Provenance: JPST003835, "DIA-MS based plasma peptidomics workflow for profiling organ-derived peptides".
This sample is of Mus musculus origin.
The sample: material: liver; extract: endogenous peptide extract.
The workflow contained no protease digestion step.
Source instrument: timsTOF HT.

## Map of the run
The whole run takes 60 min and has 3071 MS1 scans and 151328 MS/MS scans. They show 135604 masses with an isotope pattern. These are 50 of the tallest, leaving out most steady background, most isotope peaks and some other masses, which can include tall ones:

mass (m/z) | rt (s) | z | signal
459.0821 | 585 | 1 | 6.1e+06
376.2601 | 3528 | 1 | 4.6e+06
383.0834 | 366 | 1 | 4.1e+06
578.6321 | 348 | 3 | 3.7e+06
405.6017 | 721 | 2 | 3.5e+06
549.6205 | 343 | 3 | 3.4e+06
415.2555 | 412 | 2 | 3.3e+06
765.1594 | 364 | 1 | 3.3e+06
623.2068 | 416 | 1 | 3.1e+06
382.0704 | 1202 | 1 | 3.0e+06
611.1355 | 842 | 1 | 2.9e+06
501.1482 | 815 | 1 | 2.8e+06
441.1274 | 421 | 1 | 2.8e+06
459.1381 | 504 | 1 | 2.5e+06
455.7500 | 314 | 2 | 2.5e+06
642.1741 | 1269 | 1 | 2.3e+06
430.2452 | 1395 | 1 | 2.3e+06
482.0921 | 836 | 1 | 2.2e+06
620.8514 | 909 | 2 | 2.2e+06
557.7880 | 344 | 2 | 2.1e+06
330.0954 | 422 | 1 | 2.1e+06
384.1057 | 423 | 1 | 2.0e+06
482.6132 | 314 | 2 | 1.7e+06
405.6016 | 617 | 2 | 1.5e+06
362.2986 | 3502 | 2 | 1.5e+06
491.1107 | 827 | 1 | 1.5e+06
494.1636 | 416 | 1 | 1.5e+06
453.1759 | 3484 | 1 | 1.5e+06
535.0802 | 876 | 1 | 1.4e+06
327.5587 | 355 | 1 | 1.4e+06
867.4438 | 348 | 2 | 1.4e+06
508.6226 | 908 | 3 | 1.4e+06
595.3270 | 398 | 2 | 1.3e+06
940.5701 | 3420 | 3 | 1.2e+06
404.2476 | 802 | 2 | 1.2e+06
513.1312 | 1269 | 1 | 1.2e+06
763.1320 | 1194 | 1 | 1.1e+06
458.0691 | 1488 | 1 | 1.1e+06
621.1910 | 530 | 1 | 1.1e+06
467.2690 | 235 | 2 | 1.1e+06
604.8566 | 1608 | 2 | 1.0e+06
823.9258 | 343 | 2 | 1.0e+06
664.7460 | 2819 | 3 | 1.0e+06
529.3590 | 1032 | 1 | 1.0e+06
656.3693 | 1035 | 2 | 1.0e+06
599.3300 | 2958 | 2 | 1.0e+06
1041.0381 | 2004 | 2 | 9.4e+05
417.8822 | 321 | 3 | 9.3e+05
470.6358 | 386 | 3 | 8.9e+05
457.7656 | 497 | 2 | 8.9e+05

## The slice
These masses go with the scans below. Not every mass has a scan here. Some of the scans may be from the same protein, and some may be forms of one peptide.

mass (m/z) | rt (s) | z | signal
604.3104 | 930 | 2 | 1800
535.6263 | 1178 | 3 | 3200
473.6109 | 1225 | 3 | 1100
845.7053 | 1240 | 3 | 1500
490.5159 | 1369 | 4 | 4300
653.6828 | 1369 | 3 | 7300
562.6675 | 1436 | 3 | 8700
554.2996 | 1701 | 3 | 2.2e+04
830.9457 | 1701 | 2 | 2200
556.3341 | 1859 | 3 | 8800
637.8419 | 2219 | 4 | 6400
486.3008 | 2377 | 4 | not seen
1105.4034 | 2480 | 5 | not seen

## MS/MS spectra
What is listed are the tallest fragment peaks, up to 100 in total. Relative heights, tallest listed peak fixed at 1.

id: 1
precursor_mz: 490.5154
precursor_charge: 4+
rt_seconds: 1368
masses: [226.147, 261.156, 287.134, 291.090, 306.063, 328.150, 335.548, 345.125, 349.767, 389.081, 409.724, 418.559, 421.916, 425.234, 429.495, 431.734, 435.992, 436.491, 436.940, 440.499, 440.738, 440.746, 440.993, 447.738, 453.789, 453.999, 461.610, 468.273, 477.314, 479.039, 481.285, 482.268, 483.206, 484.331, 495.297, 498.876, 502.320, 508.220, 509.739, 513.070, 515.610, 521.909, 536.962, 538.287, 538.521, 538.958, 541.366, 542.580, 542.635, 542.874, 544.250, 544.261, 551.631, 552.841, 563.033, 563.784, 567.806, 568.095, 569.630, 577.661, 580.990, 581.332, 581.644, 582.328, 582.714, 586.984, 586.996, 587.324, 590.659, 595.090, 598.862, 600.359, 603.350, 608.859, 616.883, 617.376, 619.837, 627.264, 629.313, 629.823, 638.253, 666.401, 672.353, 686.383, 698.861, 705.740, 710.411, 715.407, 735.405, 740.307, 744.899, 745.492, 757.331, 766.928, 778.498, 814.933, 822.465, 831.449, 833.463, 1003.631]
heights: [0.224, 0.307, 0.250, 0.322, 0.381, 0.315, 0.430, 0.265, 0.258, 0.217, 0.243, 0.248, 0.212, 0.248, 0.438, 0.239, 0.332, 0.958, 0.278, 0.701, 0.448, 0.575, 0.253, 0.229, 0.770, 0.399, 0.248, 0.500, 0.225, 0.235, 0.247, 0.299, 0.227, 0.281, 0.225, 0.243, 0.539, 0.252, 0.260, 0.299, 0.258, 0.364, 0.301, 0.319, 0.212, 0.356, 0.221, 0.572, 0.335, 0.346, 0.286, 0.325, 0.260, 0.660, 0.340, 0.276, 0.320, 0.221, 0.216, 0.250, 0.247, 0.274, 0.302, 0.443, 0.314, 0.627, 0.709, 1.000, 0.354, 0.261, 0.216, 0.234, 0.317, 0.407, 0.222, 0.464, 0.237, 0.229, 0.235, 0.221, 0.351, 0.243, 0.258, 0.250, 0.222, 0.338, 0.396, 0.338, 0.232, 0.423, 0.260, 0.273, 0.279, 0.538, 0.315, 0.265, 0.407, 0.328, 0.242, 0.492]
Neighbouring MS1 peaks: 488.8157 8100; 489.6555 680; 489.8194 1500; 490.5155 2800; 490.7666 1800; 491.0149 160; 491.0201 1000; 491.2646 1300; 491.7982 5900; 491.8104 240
Fragment assignments:
m/z 261.156: y2 +NK
m/z 453.789: y7(2+)
m/z 1003.631: y8 +P
m/z 502.320: y8(2+)
m/z 552.841: y9(2+) +T
m/z 616.883: y10(2+) +Q
m/z 766.928: y12(2+) +NW
m/z 831.449: y13(2+) +E
m/z 586.984: y14(3+) +P
m/z 822.465: y13-H2O(2+)
m/z 587.324: y14(3+) M+1
Suggested sequence: EAPENWQTPKIYLKNK
How sure: fairly confident, 90%
Alternative assignments: n/a

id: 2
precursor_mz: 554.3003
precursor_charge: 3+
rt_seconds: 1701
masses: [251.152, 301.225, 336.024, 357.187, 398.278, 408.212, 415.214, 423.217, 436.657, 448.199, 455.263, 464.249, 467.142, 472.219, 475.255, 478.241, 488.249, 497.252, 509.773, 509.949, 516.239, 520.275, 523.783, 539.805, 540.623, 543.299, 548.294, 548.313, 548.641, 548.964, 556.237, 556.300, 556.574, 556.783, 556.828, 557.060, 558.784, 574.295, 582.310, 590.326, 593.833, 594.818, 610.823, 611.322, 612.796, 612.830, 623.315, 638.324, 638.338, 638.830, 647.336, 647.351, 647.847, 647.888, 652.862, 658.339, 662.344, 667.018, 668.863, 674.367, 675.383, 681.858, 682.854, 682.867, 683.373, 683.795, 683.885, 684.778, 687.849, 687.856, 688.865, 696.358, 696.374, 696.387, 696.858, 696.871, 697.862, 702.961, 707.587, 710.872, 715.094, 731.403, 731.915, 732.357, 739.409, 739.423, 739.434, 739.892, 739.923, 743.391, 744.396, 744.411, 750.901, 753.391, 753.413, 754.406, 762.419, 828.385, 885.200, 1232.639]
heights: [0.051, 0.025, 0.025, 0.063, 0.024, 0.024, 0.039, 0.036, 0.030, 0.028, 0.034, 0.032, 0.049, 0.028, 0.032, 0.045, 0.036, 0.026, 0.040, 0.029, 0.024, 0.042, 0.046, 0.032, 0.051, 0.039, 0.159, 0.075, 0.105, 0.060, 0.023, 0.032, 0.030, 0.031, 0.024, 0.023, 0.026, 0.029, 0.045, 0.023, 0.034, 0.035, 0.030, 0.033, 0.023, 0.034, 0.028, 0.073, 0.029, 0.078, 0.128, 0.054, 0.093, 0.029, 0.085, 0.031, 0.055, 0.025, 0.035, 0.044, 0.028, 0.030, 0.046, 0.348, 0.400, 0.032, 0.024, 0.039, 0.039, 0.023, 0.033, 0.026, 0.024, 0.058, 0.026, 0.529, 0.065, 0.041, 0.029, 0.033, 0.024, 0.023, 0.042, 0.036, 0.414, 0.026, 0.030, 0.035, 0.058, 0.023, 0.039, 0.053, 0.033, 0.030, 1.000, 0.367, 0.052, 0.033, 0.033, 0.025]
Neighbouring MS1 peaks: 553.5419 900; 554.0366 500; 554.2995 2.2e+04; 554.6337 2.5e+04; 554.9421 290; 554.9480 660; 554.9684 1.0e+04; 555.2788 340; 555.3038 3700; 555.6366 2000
Fragment assignments:
m/z 455.263: y4
m/z 652.862: y12(2+)
m/z 357.187: b3 +[+42.0106]-TGR
m/z 423.217: b8(2+)
m/z 647.336: b12(2+)
m/z 696.871: b13(2+) +V
m/z 753.413: b14(2+) +L
m/z 251.152: y2-H2O
m/z 750.901: y14-NH3(2+)
m/z 497.252: b5-H2O
m/z 594.818: b11-H2O(2+)
m/z 638.324: b12-H2O(2+)
m/z 638.830: b12-NH3(2+)
m/z 687.856: b13-H2O(2+)
m/z 744.396: b14-H2O(2+)
m/z 548.294: p-H2O(3+)
m/z 478.241: int. SSRF
Suggested sequence: [+42.0106]-TGRGTSSRFLTSVLH
How sure: confident, 99%
Alternative assignments: n/a

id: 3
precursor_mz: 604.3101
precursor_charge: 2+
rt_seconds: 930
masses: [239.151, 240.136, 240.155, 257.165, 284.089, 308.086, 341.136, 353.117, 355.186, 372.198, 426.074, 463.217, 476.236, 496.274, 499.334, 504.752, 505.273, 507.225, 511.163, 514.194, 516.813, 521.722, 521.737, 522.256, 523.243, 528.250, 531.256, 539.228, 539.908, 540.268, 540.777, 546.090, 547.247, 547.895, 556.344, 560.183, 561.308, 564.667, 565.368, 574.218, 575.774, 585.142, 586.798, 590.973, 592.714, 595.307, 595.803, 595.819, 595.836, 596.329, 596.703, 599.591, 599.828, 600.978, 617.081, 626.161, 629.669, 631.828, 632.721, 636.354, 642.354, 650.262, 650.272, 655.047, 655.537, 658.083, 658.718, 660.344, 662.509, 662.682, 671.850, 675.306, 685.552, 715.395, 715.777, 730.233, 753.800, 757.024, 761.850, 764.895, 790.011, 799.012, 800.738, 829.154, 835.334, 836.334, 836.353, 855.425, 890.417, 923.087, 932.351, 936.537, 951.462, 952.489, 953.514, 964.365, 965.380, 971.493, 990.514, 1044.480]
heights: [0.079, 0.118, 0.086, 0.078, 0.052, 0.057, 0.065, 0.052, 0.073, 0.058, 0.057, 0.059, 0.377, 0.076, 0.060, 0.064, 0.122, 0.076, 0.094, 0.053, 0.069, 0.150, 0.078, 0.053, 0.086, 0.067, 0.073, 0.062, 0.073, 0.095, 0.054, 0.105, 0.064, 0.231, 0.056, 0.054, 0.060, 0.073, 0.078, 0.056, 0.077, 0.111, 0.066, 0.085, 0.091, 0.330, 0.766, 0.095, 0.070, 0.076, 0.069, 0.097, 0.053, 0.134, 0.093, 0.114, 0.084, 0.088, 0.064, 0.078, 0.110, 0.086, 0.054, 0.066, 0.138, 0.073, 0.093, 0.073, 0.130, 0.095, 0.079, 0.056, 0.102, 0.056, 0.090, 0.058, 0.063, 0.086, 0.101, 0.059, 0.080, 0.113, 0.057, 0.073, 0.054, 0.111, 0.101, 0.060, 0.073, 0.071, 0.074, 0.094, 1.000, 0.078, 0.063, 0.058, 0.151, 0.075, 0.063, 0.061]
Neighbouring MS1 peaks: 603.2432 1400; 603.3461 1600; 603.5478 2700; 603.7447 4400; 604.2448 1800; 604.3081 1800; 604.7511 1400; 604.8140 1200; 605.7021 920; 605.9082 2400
Fragment assignments:
m/z 951.462: y9
m/z 476.236: y9(2+)
m/z 257.165: b2 +QK
m/z 531.256: b10(2+)
m/z 239.151: b2-H2O
m/z 240.136: b2-NH3
m/z 1044.480: b10-NH3
m/z 522.256: b10-H2O(2+)
m/z 595.307: p-H2O(2+)
m/z 595.803: p-NH3(2+)
m/z 463.217: int. SDFL
m/z 507.225: int. DFLM
Suggested sequence: QKPGGSDFLMK
How sure: tentative, 50%
Alternative assignments: n/a

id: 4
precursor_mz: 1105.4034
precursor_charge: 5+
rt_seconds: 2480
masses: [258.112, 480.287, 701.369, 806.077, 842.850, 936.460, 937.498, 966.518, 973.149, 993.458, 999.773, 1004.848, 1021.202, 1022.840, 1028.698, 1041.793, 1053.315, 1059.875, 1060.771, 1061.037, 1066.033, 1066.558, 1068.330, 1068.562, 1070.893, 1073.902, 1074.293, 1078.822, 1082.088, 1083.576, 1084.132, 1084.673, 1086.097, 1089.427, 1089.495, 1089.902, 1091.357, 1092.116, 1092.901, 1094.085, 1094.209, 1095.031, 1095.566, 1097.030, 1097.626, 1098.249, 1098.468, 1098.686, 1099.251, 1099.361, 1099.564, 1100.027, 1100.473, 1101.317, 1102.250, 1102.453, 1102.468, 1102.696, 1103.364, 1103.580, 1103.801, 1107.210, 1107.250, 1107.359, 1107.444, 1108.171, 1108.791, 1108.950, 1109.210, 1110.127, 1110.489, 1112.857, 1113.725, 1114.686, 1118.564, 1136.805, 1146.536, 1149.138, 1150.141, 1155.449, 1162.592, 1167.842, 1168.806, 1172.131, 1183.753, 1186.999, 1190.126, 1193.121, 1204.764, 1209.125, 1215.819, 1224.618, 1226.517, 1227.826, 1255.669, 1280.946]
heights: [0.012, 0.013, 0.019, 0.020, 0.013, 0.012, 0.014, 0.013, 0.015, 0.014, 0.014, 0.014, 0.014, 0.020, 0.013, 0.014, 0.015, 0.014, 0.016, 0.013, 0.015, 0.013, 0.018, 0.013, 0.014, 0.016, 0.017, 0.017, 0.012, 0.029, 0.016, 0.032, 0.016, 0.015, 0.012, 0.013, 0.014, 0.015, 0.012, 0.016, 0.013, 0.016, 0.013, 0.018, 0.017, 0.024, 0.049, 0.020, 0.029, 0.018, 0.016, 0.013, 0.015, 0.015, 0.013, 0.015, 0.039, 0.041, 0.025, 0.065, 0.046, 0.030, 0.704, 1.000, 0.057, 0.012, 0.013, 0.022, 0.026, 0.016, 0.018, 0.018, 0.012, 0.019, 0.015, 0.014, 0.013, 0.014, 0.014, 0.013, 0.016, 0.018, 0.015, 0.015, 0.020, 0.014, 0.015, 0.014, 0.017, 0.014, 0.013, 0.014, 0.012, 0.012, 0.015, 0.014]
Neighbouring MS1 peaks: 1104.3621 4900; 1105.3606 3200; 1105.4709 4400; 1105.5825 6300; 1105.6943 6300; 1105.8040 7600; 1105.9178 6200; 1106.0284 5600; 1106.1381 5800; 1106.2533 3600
Fragment assignments: nothing assigned
Suggested sequence: not identified

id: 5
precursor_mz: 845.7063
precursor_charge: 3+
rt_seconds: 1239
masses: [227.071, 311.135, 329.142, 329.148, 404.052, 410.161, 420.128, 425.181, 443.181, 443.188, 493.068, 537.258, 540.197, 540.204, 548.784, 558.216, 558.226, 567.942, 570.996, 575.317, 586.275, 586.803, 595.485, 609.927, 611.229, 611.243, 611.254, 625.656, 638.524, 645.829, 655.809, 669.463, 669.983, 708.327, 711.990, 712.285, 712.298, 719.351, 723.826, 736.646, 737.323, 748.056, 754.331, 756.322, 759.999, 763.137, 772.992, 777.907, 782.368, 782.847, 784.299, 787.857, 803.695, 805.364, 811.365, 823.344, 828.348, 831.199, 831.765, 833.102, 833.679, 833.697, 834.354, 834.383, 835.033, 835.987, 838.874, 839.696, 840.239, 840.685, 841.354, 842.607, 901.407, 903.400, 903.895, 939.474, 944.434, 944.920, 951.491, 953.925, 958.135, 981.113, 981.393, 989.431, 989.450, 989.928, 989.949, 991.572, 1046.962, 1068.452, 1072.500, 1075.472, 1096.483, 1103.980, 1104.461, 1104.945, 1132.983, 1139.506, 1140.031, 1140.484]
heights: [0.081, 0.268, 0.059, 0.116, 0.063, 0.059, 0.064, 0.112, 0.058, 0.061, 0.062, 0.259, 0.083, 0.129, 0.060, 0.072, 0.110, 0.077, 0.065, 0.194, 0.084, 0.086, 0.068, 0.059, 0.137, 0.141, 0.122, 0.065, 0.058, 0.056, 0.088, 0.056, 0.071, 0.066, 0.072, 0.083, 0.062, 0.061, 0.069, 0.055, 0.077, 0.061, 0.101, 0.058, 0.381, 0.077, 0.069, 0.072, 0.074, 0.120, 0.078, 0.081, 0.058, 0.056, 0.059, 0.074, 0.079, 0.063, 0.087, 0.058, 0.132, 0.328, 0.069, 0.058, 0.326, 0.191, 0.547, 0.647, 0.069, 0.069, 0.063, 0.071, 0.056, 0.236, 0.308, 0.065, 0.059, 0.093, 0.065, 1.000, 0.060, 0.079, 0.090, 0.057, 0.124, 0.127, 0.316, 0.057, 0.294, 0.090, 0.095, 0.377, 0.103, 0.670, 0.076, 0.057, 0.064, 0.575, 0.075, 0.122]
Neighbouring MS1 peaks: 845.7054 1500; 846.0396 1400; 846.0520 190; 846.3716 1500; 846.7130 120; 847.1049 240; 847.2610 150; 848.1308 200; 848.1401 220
Fragment assignments:
m/z 575.317: y5
m/z 1072.500: y10
m/z 708.327: y13(2+) +EDV
m/z 838.874: y15(2+) +NF
m/z 903.400: y16(2+) +E
m/z 953.925: y17(2+) +T
m/z 989.450: y18(2+) +A
m/z 1046.962: y19(2+) +D
m/z 1075.472: y20(2+) +G
m/z 1103.980: y21(2+) +G
m/z 1139.506: y22(2+) +A
m/z 759.999: y22(3+)
m/z 329.148: b3 +EQA
m/z 443.188: b5 +GG
m/z 558.216: b6 +D
m/z 944.920: y17-H2O(2+)
m/z 311.135: b3-H2O
m/z 425.181: b5-H2O
m/z 540.204: b6-H2O
m/z 611.243: b7-H2O
m/z 712.285: b8-H2O
m/z 839.696: p-H2O(3+)
m/z 903.895: y16(2+) M+1
Suggested sequence: EQAGGDATENFEDVGHSTDARELS
How sure: fairly confident, 90%
Alternative assignments: n/a

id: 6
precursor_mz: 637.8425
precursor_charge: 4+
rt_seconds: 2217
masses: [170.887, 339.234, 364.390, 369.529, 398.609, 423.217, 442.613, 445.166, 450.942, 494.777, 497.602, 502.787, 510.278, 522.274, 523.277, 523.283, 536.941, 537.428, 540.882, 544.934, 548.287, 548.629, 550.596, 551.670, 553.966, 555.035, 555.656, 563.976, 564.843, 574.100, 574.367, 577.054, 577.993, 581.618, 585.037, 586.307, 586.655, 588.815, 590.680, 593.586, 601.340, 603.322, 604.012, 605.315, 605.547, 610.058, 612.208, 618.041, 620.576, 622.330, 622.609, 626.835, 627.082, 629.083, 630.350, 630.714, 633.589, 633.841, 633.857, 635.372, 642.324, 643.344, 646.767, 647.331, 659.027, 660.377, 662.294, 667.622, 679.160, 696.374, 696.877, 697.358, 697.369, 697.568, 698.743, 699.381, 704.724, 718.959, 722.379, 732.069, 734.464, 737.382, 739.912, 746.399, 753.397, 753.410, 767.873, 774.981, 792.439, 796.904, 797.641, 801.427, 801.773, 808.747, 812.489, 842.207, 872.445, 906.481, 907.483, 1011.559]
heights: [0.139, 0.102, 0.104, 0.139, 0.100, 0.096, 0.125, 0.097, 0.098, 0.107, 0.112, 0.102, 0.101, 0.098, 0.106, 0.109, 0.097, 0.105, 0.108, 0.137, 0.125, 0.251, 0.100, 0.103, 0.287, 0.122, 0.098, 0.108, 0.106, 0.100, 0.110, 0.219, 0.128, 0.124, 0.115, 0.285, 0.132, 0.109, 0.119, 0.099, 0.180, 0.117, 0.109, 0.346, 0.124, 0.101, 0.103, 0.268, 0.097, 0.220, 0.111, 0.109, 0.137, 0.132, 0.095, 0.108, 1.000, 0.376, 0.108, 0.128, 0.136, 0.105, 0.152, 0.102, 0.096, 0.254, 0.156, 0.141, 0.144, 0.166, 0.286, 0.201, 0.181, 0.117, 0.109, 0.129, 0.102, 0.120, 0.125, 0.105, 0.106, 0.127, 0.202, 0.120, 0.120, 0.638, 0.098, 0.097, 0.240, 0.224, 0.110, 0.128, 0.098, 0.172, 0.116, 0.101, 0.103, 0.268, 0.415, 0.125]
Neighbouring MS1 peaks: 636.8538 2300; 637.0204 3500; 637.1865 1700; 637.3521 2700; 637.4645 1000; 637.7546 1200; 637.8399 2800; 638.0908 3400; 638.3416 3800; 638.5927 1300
Against scan 2, this peptide measures about 887.46 Da heavier. Recurring here: scan 2's b8(2+), b12(2+), b13(2+) and b14(2+).
Fragment assignments:
m/z 622.330: y5
m/z 792.439: y7 +GL
m/z 906.481: y8 +N
m/z 522.274: y9(2+) +H
m/z 722.379: y13(2+)
m/z 423.217: b8(2+)
m/z 647.331: b12(2+)
m/z 696.877: b13(2+) +V
m/z 753.410: b14(2+) +L
m/z 548.287: b15(3+) +H
m/z 586.307: b16(3+) +N
m/z 907.483: b17(2+) +G
m/z 605.315: b17(3+)
m/z 801.427: b22(3+)
m/z 633.589: p-NH3(4+)
m/z 633.841: p-NH3(4+) M+1
Suggested sequence: [+42.0106]-TGRGTSSRFLTSVLHNGLGRYVQ
How sure: fairly confident, 90%
Alternative assignments: n/a

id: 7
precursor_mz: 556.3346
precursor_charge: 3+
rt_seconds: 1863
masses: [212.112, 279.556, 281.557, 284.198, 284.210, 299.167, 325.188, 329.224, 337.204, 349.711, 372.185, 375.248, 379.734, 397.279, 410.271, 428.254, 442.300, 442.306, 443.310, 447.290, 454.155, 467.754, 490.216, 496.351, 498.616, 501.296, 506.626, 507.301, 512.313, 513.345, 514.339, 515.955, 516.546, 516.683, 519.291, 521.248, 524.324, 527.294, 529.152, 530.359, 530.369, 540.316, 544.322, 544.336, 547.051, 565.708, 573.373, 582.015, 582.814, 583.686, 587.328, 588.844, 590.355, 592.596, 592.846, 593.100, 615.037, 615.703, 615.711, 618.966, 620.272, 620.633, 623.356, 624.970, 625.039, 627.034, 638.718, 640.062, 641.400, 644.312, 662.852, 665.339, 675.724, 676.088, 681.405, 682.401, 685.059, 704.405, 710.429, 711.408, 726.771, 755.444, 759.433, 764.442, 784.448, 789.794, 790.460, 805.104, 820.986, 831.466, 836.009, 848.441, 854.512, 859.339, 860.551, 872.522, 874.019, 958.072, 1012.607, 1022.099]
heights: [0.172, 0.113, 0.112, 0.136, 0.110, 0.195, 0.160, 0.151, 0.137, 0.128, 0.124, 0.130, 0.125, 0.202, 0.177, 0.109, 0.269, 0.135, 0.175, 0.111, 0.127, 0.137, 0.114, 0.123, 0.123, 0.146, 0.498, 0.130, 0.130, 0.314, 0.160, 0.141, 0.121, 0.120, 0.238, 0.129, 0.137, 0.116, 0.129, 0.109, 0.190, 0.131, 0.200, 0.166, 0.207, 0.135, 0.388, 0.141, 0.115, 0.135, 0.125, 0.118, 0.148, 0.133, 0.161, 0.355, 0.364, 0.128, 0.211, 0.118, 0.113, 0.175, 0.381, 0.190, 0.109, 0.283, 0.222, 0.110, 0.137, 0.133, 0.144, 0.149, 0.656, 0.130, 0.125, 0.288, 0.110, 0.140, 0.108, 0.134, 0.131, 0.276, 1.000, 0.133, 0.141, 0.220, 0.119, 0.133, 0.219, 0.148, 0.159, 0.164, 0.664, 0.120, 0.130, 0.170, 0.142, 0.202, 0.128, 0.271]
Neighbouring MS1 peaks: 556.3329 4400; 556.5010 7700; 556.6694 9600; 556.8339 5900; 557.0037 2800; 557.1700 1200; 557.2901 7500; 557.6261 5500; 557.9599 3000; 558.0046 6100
Fragment assignments:
m/z 641.400: b6
m/z 755.444: b7 +N
m/z 854.512: b8 +V
m/z 540.316: b10(2+) +PQ
Suggested sequence: TLANKLNVPQVLLPF
How sure: fairly confident, 90%
Alternative assignments: n/a

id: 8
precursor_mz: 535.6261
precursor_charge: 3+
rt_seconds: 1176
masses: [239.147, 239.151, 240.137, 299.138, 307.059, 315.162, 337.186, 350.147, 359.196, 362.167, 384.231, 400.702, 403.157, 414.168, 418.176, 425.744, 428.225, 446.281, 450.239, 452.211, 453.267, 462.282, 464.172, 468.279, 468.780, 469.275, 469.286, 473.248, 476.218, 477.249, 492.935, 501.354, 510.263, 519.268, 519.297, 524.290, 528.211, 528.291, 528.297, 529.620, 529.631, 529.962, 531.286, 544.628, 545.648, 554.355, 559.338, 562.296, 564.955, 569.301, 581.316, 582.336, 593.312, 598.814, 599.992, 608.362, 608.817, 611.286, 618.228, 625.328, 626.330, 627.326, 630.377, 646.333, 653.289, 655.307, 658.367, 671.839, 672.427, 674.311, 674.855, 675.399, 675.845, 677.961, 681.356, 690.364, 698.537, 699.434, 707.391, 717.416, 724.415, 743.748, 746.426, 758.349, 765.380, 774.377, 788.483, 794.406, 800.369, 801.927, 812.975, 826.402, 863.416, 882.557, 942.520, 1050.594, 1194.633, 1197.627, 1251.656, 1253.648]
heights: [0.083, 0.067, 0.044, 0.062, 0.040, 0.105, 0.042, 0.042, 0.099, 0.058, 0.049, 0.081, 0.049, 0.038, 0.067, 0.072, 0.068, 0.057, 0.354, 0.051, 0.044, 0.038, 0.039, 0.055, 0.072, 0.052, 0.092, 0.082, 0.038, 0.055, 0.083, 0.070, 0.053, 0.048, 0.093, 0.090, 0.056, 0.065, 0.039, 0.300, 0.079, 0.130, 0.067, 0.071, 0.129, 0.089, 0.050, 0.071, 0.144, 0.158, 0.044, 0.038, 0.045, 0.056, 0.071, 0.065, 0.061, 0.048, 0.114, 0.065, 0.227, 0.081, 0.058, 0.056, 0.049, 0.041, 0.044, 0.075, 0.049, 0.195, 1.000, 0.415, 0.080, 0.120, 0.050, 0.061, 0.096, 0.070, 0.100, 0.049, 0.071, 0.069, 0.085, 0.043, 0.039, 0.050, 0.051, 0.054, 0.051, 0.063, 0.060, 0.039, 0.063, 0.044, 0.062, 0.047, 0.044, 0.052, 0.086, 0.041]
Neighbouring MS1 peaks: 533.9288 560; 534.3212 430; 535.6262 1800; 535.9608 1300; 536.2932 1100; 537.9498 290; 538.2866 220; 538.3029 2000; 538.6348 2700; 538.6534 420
Fragment assignments:
m/z 675.399: y5
m/z 788.483: y6 +L
m/z 468.279: y7(2+) +F
m/z 1194.633: y10 +GSD
m/z 1251.656: y11 +G
m/z 626.330: y11(2+)
m/z 674.855: y12(2+) +P
m/z 450.239: y12(3+)
m/z 658.367: y5-NH3
m/z 239.151: b2-H2O
m/z 240.137: b2-NH3
m/z 337.186: b3-NH3
m/z 653.289: b7-NH3
m/z 529.620: p-H2O(3+)
m/z 299.138: int. PGGS
Suggested sequence: QKPGGSDFLMKRLQ
How sure: confident, 99%
Alternative assignments: n/a

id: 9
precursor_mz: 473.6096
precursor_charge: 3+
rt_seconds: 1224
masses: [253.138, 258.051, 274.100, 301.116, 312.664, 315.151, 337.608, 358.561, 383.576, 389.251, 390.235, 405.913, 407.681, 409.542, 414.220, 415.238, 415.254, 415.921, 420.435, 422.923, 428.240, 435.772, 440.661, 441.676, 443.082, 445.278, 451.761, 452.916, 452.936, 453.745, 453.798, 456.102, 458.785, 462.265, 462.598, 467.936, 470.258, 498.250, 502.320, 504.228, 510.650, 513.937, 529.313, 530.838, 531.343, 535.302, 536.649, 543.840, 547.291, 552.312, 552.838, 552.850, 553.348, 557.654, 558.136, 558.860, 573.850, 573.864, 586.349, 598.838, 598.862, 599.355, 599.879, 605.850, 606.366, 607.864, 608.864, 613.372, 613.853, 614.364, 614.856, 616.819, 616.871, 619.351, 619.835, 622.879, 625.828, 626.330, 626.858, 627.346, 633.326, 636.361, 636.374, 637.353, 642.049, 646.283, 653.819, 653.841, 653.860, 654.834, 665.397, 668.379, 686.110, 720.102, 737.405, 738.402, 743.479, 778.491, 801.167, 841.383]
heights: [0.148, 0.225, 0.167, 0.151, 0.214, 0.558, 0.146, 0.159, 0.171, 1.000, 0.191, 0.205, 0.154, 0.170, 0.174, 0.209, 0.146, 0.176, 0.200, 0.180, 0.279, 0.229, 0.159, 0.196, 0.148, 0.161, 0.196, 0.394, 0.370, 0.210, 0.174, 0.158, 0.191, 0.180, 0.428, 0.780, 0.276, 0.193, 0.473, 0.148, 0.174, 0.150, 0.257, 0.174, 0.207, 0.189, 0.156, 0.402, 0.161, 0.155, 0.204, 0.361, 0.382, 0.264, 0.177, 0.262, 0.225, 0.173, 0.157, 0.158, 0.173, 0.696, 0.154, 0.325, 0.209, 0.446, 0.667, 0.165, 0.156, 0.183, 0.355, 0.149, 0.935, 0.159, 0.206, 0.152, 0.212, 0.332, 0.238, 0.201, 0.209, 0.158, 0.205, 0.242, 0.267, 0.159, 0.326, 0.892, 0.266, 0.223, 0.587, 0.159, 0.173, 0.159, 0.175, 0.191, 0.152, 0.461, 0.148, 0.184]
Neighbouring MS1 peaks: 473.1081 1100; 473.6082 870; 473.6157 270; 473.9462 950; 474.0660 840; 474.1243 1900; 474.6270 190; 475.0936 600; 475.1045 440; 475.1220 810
Compared with scan 1, the neutral mass is about 540.23 Da lighter. Recurring here: that scan's y7(2+), y8(2+), y9(2+) and y10(2+).
Fragment assignments:
m/z 389.251: y3 +KNK
m/z 665.397: y5 +YL
m/z 778.491: y6 +I
m/z 453.798: y7(2+) +K
m/z 502.320: y8(2+) +P
m/z 552.838: y9(2+) +T
m/z 616.871: y10(2+) +Q
m/z 315.151: b2 +WQ
m/z 445.278: y7-NH3(2+)
m/z 543.840: y9-H2O(2+)
m/z 607.864: y10-H2O(2+)
m/z 312.664: b5-NH3(2+)
m/z 737.405: b6-NH3
m/z 467.936: p-NH3(3+)
m/z 743.479: int. PKIYLK
Suggested sequence: WQTPKIYLKNK
How sure: confident, 99%
Alternative assignments: n/a

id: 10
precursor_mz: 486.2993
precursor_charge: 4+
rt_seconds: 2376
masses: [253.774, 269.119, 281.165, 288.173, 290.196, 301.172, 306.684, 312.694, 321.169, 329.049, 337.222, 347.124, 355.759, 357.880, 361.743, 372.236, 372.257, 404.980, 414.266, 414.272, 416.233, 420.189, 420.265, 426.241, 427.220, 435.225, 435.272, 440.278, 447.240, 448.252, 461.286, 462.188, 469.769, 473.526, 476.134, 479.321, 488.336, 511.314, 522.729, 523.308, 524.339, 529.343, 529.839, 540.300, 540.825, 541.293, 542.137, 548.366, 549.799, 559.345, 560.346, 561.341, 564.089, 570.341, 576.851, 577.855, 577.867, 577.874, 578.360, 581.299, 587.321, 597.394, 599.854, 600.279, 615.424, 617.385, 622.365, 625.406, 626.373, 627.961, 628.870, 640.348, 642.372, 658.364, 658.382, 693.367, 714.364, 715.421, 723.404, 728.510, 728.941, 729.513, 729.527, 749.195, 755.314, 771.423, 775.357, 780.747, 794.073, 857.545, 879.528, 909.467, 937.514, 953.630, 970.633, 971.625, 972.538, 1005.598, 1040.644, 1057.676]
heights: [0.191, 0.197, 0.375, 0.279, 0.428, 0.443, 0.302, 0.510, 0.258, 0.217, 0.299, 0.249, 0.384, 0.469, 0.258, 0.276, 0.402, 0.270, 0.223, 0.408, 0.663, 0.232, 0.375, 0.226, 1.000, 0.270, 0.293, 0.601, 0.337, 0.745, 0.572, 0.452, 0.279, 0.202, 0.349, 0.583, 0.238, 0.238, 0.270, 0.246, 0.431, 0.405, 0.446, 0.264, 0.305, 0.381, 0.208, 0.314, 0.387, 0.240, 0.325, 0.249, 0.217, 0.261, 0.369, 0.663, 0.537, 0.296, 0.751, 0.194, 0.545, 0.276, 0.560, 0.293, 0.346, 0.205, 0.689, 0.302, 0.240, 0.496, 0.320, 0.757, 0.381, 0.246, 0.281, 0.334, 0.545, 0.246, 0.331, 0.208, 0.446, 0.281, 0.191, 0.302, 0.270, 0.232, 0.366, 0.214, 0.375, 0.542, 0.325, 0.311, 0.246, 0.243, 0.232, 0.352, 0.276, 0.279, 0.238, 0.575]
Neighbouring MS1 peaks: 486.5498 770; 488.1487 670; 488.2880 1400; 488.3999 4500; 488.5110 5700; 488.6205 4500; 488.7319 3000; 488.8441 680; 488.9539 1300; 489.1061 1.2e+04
Fragment assignments:
m/z 615.424: y5
m/z 728.510: y6 +L
m/z 857.545: y7 +E
m/z 970.633: y8 +L
m/z 1057.676: y9 +S
m/z 529.343: y9(2+)
m/z 577.855: y10(2+) +P
m/z 972.538: b9
m/z 420.265: y7-H2O(2+)
m/z 1040.644: y9-NH3
m/z 625.406: y11-H2O(2+)
m/z 587.321: b5-NH3
m/z 658.364: b6-NH3
m/z 529.839: y9(2+) M+1
m/z 578.360: y10(2+) M+1
Suggested sequence: QVFKTALPSLELKLNLK
How sure: fairly confident, 90%
Alternative assignments: n/a

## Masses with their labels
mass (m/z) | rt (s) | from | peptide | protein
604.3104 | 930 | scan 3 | QKPGGSDFLMK (uncertain) | Ensa, if the peptide is right
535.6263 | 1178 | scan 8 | QKPGGSDFLMKRLQ | Ensa
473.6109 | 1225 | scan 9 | WQTPKIYLKNK | Aurkaip1
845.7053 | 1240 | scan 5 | EQAGGDATENFEDVGHSTDARELS | Cyb5a
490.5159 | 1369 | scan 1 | EAPENWQTPKIYLKNK | Aurkaip1
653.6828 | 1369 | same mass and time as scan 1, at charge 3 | EAPENWQTPKIYLKNK | Aurkaip1
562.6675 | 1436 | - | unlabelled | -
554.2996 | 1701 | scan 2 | [+42.0106]-TGRGTSSRFLTSVLH | Mrpl43
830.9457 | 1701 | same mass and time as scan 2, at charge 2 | [+42.0106]-TGRGTSSRFLTSVLH | Mrpl43
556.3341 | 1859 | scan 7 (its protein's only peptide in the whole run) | TLANKLNVPQVLLPF | Nup210l (rests on one peptide)
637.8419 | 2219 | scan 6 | [+42.0106]-TGRGTSSRFLTSVLHNGLGRYVQ | Mrpl43
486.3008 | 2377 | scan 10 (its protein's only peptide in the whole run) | QVFKTALPSLELKLNLK | Dmac2l (rests on one peptide)
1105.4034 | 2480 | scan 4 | unlabelled | -

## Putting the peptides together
- Scans 1 and 9: 2 peptides of Small ribosomal subunit protein mS38 (Aurkaip1, Q9DCJ7). These scans cover residues 185-200 of its 200 residues.
- Scans 2 and 6: 2 peptides of Large ribosomal subunit protein mL43 (Mrpl43, Q99N89). These scans cover residues 2-24 of its 183 residues.